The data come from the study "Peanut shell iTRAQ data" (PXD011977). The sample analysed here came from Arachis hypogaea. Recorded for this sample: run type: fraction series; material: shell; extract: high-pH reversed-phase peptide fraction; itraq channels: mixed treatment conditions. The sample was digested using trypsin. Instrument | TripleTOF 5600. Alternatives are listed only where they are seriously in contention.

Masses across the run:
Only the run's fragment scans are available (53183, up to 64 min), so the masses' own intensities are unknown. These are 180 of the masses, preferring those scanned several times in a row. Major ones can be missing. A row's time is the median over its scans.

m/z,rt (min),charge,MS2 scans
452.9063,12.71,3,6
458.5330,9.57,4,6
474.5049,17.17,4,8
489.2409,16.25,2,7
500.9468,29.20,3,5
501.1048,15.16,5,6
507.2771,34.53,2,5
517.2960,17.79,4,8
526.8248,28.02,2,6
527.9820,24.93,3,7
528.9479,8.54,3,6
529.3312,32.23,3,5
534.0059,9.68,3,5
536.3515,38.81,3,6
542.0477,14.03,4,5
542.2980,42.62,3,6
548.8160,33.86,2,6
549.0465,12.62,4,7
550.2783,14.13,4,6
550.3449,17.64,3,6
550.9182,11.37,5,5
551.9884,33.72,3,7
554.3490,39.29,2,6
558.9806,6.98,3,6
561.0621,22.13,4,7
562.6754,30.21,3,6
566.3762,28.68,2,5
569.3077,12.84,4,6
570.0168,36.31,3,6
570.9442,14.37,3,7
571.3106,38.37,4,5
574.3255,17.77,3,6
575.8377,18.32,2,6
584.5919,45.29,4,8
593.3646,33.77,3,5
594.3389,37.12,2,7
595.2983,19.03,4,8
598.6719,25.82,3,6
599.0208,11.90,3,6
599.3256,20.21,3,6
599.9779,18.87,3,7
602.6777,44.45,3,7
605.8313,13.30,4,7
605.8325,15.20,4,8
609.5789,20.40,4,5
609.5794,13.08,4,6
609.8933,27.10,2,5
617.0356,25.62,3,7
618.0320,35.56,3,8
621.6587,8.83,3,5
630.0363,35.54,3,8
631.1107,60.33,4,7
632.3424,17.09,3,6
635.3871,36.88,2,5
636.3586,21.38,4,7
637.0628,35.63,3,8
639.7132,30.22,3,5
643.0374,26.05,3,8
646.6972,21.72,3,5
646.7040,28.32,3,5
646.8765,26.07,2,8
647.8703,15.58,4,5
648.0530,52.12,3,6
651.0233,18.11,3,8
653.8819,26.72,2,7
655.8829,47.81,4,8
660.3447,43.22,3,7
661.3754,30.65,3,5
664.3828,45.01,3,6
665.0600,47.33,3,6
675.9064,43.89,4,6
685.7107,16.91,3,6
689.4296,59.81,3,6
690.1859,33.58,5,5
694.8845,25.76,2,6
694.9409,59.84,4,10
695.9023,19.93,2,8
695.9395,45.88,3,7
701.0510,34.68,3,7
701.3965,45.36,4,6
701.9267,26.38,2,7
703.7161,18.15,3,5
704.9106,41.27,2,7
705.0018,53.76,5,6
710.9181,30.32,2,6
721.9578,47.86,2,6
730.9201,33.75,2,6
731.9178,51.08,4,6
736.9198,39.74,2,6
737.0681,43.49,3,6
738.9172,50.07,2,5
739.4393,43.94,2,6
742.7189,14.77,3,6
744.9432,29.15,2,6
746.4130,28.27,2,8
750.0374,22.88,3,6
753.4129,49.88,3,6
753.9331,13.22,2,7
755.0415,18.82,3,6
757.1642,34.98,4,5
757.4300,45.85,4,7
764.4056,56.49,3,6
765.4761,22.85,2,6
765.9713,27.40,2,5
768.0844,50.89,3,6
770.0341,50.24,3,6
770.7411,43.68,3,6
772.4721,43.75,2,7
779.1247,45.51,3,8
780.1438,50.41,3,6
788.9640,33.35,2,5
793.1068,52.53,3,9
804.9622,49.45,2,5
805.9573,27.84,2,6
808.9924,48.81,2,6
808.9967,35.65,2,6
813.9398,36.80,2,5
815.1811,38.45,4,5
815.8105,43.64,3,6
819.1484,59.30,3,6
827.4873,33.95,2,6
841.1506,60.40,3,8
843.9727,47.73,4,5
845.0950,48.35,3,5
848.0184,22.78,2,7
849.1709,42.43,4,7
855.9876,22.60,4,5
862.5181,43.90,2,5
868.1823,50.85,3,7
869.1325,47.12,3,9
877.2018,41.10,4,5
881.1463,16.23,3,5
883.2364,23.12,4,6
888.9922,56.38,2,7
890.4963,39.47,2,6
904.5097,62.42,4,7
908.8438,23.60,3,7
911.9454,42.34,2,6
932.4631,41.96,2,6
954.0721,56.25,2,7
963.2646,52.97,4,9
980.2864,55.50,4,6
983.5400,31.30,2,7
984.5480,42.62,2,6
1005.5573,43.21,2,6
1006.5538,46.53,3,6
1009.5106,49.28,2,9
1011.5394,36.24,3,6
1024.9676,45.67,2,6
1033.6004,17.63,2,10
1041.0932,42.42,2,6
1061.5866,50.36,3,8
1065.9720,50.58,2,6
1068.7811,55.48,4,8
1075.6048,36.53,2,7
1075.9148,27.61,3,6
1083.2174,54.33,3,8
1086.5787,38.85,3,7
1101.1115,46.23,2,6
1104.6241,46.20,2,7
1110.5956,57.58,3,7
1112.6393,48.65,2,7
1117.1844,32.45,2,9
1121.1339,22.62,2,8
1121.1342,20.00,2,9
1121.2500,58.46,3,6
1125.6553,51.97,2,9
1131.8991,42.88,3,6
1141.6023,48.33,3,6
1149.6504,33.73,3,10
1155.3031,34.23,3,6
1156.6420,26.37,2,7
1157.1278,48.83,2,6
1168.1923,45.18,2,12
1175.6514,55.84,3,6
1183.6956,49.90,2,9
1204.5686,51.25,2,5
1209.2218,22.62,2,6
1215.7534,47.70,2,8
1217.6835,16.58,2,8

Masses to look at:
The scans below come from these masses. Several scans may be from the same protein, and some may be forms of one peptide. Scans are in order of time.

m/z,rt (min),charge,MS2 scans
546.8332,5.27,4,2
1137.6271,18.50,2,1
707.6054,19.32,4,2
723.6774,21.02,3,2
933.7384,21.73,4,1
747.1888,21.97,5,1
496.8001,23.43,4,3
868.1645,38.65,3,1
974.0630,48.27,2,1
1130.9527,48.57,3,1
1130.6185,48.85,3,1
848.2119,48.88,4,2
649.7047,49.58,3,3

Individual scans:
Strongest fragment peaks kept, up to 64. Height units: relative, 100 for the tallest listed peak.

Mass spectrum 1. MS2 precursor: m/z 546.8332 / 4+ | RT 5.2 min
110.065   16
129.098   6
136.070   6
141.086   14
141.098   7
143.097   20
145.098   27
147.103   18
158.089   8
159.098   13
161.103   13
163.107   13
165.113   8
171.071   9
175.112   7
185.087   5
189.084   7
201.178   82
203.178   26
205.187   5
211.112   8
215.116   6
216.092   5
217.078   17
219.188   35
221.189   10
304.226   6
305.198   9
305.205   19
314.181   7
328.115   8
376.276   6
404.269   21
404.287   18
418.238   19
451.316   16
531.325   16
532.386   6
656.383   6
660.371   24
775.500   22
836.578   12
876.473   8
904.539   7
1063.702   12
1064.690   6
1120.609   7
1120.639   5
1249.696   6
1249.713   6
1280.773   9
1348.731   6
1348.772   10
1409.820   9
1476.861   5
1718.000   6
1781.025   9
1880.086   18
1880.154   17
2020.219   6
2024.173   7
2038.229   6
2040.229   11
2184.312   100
Match: (+304.21)-VK(+304.21)VESEEARPK(+304.21), 90%
From: 1,4-alpha-glucan-branching enzyme 1, chloroplastic/amyloplastic (Ahy_A06g028110, A0A445CQC8)
Fragment assignments:
p: 2184.312
y4: 775.500
b1: 404.287
y1: 451.316
b2: 836.578
y10: 1781.025
b6: 1280.773
b7: 1409.820
y5: 904.539
y9: 1348.731
b4: 1064.690
y7: 1120.639

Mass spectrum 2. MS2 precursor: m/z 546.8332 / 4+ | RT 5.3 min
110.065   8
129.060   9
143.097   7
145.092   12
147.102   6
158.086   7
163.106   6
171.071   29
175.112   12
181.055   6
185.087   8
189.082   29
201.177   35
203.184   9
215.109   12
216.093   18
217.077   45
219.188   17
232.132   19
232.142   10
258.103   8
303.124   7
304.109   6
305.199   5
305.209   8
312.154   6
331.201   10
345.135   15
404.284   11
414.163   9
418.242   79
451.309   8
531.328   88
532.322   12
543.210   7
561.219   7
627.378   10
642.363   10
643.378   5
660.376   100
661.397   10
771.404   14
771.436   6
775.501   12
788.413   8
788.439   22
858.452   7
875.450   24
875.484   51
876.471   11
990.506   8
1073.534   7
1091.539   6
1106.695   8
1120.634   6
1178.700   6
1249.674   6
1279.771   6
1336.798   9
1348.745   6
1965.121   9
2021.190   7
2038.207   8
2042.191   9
The same precursor as scan 1 and at about the same time. Shared peaks include scan 1's b1, y4, y7 and y9.
Match: (+304.21)-VK(+304.21)VESEEARPK(+304.21), 90%
From: 1,4-alpha-glucan-branching enzyme 1, chloroplastic/amyloplastic (Ahy_A06g028110, A0A445CQC8)
Fragment assignments:
y4: 775.501
b1: 404.284
y9: 1348.745
y8: 1249.674
y7: 1120.634

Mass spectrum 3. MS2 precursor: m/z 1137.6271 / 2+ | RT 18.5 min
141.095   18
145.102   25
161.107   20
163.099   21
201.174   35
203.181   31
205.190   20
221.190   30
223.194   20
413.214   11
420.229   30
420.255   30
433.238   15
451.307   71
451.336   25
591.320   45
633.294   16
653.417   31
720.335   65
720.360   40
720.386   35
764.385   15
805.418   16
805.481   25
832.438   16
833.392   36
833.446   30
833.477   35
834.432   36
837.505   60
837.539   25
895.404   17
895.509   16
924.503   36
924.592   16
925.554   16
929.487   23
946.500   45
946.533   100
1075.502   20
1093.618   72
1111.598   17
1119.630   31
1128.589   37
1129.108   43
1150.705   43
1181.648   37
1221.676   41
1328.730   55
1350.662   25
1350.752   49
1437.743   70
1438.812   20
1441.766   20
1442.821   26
Match: (+304.21)-DGNEIIFQESPSTTK(+304.21), 99%
From: mannan endo-1,4-beta-mannosidase (Ahy_A06g027237, A0A445CN38)
Fragment assignments:
b10: 1437.743
b4: 720.335
y5: 837.505
b6: 946.500
y8 2+: 591.320
p-NH3 2+: 1129.108
y8: 1181.648
p-H2O 2+: 1128.589
y3: 653.417
b5: 833.446
b9: 1350.662
b6-NH3: 929.487
y10: 1441.766

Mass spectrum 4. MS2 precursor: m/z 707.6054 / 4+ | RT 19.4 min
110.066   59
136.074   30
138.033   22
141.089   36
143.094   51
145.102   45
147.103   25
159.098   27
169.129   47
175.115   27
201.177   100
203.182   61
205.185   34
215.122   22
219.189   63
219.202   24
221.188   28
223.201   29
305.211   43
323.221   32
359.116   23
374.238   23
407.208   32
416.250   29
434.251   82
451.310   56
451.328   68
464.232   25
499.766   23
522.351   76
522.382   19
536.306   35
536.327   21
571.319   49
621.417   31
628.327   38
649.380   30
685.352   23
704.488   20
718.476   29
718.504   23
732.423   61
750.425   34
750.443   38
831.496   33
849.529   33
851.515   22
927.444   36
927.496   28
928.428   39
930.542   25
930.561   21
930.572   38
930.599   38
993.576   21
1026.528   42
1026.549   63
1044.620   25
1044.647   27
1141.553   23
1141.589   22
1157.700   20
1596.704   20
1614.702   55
Match: (+304.21)-EHGGQNVN(+0.98)NEDDFFSNPVAK(+304.21), 40%; else (+304.21)-EHGGQNVNN(+0.98)EDDFFSNPVAK(+304.21), 20%; else (+304.21)-EHGGQNVNNEDDFFSNPVAK(+304.21) with an M+1 precursor, 20%; else (+304.21)-EHGGQNVNNEDDFFSN(+0.98)PVAK(+304.21), 10%
From: mannan endo-1,4-beta-mannosidase (Ahy_A06g027237, A0A445CN38)
Fragment assignments, assuming the first:
b1: 434.251
y2: 522.351
y1: 451.310
b12: 1614.702
b2: 571.319
cleaved tag: 305.211
b7: 1026.528
b3: 628.327
b6: 927.444
b5 2+: 407.208
y3: 621.417
y4: 718.476
b6 2+: 464.232
b8: 1141.553
internal-N(+0.98)NE: 359.116
b4: 685.352
b12-H2O: 1596.704

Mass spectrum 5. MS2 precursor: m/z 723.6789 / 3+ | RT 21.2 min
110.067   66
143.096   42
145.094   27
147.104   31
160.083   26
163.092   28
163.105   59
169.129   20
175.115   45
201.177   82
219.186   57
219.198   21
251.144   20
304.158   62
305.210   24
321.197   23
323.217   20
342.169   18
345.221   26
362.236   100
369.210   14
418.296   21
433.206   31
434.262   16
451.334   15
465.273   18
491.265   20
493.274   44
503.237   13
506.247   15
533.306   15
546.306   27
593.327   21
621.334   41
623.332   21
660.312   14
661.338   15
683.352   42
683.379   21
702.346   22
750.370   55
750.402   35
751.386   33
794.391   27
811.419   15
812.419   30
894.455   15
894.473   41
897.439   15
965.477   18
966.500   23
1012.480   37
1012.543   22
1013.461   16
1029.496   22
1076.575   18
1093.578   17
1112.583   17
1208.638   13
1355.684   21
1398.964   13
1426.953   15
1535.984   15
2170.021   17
Match: (+304.21)-GMQEFDQAM(+15.99)QHLEER, 99%
From: 1,4-alpha-glucan-branching enzyme 1, chloroplastic/amyloplastic (Ahy_A06g028110, A0A445CQC8)
Fragment assignments:
b1: 362.236
y2: 304.158
b4: 750.370
b2: 493.274
y5: 683.352
b3: 621.334
b6: 1012.480
y3: 433.206
y6-NH3: 794.391
p-CH4SO 3+: 702.346
y8: 1029.496
a3: 593.327
a2: 465.273
y6: 811.419
b5: 897.439
y8-H2O 2+: 506.247

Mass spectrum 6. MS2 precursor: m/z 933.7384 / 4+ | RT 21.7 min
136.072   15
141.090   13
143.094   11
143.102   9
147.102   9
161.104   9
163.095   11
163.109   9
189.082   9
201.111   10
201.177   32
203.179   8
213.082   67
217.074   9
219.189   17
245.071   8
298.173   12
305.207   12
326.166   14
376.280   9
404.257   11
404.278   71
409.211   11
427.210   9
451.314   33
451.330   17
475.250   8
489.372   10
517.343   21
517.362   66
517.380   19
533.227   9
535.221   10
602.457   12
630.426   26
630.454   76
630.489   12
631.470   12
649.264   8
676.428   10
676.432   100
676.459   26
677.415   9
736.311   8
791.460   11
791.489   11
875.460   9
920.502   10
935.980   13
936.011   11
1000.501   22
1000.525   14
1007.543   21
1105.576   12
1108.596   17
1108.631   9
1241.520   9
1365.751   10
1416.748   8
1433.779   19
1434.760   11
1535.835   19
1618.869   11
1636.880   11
Match: (+304.21)-VLIPQGHDNSSTTTDEVEAPDITSEDPQK(+304.21), 90%
From: 1,4-alpha-glucan-branching enzyme 1, chloroplastic/amyloplastic (Ahy_A06g028110, A0A445CQC8)
Fragment assignments:
b3: 630.454
b1: 404.278
b2: 517.362
y1: 451.314
b16 2+: 1000.501
y6: 1007.543
b12-H2O: 1535.835
y7: 1108.596
b15 2+: 935.980
a3: 602.457
b11-H2O: 1434.760
b13-H2O: 1636.880
y4: 791.460
y3: 676.428
y5: 920.502
b10: 1365.751
a2: 489.372
a1: 376.280

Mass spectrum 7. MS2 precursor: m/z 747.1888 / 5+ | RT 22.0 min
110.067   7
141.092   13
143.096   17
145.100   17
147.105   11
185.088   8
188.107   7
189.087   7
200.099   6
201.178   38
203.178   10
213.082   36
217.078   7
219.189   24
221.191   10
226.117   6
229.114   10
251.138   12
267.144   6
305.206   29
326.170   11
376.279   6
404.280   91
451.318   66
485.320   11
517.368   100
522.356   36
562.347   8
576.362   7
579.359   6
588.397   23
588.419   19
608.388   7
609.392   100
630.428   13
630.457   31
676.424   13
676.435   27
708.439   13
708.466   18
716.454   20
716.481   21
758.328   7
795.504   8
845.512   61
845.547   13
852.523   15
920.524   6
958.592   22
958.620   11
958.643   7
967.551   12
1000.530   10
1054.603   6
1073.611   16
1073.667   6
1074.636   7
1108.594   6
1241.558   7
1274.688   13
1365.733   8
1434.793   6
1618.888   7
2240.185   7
Same neutral mass as scan 6, in a different charge state and at about the same time. The peaks in common include scan 6's b1, b2, b3, b10, y1, y3 and y7.
Match: (+304.21)-VLIPQGHDNSSTTTDEVEAPDITSEDPQK(+304.21), 90%
From: 1,4-alpha-glucan-branching enzyme 1, chloroplastic/amyloplastic (Ahy_A06g028110, A0A445CQC8)
Fragment assignments:
b2: 517.368
b1: 404.280
y1: 451.318
b3: 630.457
y3: 676.435
internal-PDI: 326.170
y2-NH3: 562.347
b10: 1365.733
b11-H2O: 1434.793
a1: 376.279
y7: 1108.594

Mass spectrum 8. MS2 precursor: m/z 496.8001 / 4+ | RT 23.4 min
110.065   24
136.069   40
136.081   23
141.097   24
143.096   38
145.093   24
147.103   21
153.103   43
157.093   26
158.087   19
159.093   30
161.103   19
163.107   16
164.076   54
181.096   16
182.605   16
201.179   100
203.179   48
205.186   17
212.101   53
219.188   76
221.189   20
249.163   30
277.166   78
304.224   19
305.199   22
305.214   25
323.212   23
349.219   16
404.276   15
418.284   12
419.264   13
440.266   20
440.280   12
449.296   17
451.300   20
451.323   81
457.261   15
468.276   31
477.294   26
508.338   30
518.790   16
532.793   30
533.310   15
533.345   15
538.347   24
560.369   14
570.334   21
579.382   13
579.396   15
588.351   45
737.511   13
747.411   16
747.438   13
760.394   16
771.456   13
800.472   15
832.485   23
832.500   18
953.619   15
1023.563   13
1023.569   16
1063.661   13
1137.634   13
Match: (+304.21)-TAVALSQVTAEASK(+304.21), 35%
From: hydroxymethylglutaryl-CoA lyase (Ahy_B03g068337, A0A445A9C3), if the peptide is right
Fragment assignments:
b2: 477.294
y2: 538.347
y3 2+: 305.199
a2: 449.296
y8: 1137.634

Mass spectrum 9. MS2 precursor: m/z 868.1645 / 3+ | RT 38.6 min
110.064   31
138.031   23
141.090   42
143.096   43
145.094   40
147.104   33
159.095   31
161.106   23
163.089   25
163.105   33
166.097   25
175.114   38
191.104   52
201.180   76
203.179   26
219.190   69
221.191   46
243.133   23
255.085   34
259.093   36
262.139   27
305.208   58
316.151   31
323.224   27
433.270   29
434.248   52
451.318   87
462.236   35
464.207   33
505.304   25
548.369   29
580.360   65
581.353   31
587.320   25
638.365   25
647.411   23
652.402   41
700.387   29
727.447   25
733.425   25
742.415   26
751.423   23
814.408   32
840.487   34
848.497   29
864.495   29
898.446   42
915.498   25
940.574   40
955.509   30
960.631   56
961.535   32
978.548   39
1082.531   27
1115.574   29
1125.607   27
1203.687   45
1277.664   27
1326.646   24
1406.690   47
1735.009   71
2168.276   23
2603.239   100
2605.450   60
Match: unknown

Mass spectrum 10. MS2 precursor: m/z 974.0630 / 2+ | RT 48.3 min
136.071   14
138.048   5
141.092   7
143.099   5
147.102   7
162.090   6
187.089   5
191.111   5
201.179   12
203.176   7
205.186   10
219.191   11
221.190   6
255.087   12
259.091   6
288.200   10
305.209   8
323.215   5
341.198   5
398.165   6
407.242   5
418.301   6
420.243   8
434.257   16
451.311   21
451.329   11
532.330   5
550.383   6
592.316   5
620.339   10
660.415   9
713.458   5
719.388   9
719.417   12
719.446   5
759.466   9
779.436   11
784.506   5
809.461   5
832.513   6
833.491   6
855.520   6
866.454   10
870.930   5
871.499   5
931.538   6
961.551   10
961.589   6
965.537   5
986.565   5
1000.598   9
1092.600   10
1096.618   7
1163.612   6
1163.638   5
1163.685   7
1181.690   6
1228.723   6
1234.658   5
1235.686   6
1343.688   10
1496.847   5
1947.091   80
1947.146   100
Match: (+304.21)-EWVIEMAAYVK(+304.21), 90%
From: mannan endo-1,4-beta-mannosidase (Ahy_A06g027237, A0A445CN38)
Fragment assignments:
p: 1947.091
y1: 451.311
b1: 434.257
b2: 620.339
b7: 1163.612
y5: 855.520
y2: 550.383
y3: 713.458
p-NH3 2+: 965.537
b8: 1234.658
y6: 986.565

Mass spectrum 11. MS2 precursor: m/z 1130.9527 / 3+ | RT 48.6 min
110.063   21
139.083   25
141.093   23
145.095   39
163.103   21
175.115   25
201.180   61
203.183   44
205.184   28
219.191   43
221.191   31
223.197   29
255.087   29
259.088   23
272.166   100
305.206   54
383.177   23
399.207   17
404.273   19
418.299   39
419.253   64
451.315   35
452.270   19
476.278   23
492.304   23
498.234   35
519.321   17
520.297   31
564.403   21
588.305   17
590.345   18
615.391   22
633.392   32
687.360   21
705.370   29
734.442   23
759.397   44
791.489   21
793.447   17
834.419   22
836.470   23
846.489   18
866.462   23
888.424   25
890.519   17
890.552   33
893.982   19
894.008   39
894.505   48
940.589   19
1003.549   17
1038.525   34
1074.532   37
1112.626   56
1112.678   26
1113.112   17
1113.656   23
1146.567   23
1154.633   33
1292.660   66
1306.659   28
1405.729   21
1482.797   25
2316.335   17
Match: (+304.21)-NTITGVAYK(+304.21)DDPTIFAWELMNEPR with an M+1 precursor, 90%
From: mannan endo-1,4-beta-mannosidase (Ahy_A06g027237, A0A445CN38)
Fragment assignments:
y2: 272.166
b1: 419.253
y6: 759.397
y4-NH3: 498.234
b3: 633.392
b2: 520.297
y7: 888.424
y1: 175.115
a2: 492.304
b10 2+: 836.470
b4: 734.442
b11 2+: 893.982
b6: 890.519

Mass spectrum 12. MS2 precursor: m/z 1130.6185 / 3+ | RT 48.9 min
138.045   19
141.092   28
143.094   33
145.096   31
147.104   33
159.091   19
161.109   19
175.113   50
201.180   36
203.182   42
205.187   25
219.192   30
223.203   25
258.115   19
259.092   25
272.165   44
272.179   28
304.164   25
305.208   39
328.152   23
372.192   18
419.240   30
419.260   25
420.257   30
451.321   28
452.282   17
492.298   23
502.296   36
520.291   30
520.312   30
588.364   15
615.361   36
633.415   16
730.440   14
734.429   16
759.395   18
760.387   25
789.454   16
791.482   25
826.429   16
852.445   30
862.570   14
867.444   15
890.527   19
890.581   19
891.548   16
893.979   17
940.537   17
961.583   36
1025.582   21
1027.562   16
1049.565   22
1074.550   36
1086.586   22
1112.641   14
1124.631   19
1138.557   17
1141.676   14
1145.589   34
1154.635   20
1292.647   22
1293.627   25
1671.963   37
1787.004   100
Match: (+304.21)-NTITGVAYK(+304.21)DDPTIFAWELMNEPR, 90%
From: mannan endo-1,4-beta-mannosidase (Ahy_A06g027237, A0A445CN38)
Fragment assignments:
b11: 1787.004
b10: 1671.963
b7: 961.583
b2-H2O: 502.296
b2: 520.312
b1: 419.260
b6: 890.527
imm(W): 159.091
b8: 1124.631
y6: 759.395
b11 2+: 893.979
b4: 734.429
internal-YK(+304.21)DD: 826.429

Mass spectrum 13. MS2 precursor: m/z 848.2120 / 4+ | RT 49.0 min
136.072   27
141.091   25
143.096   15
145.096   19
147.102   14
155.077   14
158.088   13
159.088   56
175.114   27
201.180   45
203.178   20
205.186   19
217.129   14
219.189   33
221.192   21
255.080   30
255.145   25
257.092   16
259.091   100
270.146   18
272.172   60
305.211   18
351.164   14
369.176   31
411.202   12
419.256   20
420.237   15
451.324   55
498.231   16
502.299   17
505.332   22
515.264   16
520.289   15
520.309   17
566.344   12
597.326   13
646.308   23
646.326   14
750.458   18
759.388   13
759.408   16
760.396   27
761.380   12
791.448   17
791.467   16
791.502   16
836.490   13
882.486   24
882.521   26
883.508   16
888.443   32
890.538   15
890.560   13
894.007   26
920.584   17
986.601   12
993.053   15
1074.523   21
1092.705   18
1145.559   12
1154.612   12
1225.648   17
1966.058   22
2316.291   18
Same neutral mass as scan 12, in a different charge state and at about the same time. Recurring here: that scan's b1, b2, b6 and y6.
Match: (+304.21)-NTITGVAYK(+304.21)DDPTIFAWELMNEPR, 99%
From: mannan endo-1,4-beta-mannosidase (Ahy_A06g027237, A0A445CN38)
Fragment assignments:
y2: 272.172
y7: 888.443
b11 2+: 894.007
y2-NH3: 255.145
y5: 646.308
y8: 1074.523
b1: 419.256
b16: 2316.291
b2-H2O: 502.299
b2: 520.309
y4: 515.264
y4-NH3: 498.231
b5: 791.467
b13 2+: 993.053
b6: 890.538
y6: 759.388
b10 2+: 836.490
y9: 1145.559

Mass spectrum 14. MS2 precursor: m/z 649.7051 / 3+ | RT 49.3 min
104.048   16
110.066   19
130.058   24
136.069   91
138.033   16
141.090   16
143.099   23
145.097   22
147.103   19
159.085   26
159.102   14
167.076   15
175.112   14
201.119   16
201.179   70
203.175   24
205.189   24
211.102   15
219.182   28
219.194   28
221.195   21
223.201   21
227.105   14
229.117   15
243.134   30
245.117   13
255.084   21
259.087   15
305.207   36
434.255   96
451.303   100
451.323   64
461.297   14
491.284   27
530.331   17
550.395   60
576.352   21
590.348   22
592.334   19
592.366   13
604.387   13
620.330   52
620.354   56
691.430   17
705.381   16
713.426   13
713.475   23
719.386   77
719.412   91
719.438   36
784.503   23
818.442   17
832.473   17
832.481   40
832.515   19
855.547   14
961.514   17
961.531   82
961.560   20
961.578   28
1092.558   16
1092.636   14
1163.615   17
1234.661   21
The same neutral mass as scan 10, at another charge. Recurring here: scan 10's b1, b2, b7, b8, y1 and y2.
Match: (+304.21)-EWVIEMAAYVK(+304.21), 99%
From: mannan endo-1,4-beta-mannosidase (Ahy_A06g027237, A0A445CN38)
Fragment assignments:
b1: 434.255
b3: 719.412
b5: 961.531
y1: 451.323
y2: 550.395
b2: 620.330
b4: 832.481
y4: 784.503
b8: 1234.661
a2: 592.334
b7: 1163.615
b6: 1092.558
y5: 855.547

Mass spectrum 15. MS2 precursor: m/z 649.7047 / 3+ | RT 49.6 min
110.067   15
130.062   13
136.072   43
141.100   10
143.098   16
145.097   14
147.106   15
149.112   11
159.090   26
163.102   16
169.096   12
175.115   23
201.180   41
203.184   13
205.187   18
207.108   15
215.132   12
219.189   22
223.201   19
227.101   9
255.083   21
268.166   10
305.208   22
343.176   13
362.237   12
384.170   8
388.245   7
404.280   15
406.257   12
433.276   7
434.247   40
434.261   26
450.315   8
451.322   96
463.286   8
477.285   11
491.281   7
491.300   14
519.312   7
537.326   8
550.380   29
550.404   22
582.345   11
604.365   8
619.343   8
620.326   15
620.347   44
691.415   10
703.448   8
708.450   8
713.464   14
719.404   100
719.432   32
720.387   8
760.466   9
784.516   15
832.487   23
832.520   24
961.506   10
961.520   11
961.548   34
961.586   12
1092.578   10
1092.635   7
Same precursor as scan 14 and at about the same time. Recurring here: that scan's b1, b2, b3, b4, b5, b6 and y1.
Match: (+304.21)-EWVIEMAAYVK(+304.21), 99%
From: mannan endo-1,4-beta-mannosidase (Ahy_A06g027237, A0A445CN38)
Fragment assignments:
b3: 719.404
y1: 451.322
y2: 550.380
b1: 434.261
imm(W): 159.090
b4: 832.487
b2: 620.326
y3: 713.464
a1: 406.257
b5: 961.520
a3: 691.415
b6: 1092.578

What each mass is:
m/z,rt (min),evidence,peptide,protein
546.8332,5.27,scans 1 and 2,(+304.21)-VK(+304.21)VESEEARPK(+304.21),"1,4-alpha-glucan-branching enzyme 1, chloroplastic/amyloplastic (A0A445CQC8)"
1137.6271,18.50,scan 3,(+304.21)-DGNEIIFQESPSTTK(+304.21),"mannan endo-1,4-beta-mannosidase (A0A445CN38)"
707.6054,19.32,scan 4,(+304.21)-EHGGQNVN(+0.98)NEDDFFSNPVAK(+304.21) (modification uncertain),"mannan endo-1,4-beta-mannosidase (A0A445CN38)"
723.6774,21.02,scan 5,(+304.21)-GMQEFDQAM(+15.99)QHLEER,"1,4-alpha-glucan-branching enzyme 1, chloroplastic/amyloplastic (A0A445CQC8)"
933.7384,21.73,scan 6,(+304.21)-VLIPQGHDNSSTTTDEVEAPDITSEDPQK(+304.21),"1,4-alpha-glucan-branching enzyme 1, chloroplastic/amyloplastic (A0A445CQC8)"
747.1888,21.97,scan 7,(+304.21)-VLIPQGHDNSSTTTDEVEAPDITSEDPQK(+304.21),"1,4-alpha-glucan-branching enzyme 1, chloroplastic/amyloplastic (A0A445CQC8)"
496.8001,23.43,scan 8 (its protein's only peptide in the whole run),(+304.21)-TAVALSQVTAEASK(+304.21) (only a guess),"hydroxymethylglutaryl-CoA lyase (A0A445A9C3), if the peptide is right (rests on one peptide)"
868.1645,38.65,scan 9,not assigned,-
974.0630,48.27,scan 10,(+304.21)-EWVIEMAAYVK(+304.21),"mannan endo-1,4-beta-mannosidase (A0A445CN38)"
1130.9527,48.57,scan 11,(+304.21)-NTITGVAYK(+304.21)DDPTIFAWELMNEPR with an M+1 precursor,"mannan endo-1,4-beta-mannosidase (A0A445CN38)"
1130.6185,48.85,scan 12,(+304.21)-NTITGVAYK(+304.21)DDPTIFAWELMNEPR,"mannan endo-1,4-beta-mannosidase (A0A445CN38)"
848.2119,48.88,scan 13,(+304.21)-NTITGVAYK(+304.21)DDPTIFAWELMNEPR,"mannan endo-1,4-beta-mannosidase (A0A445CN38)"
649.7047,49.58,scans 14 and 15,(+304.21)-EWVIEMAAYVK(+304.21),"mannan endo-1,4-beta-mannosidase (A0A445CN38)"

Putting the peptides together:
- Scans 1, 2, 5, 6 and 7: 3 peptides of 1,4-alpha-glucan-branching enzyme 1, chloroplastic/amyloplastic (Ahy_A06g028110, A0A445CQC8). These scans cover residues 67-95, 148-158 and 727-741 of its 896 residues.
- Scans 3, 4, 10, 11, 12, 13, 14 and 15: 4 peptides of mannan endo-1,4-beta-mannosidase (Ahy_A06g027237, A0A445CN38). These scans cover residues 165-184, 205-228, 240-250 and 395-409 of its 422 residues.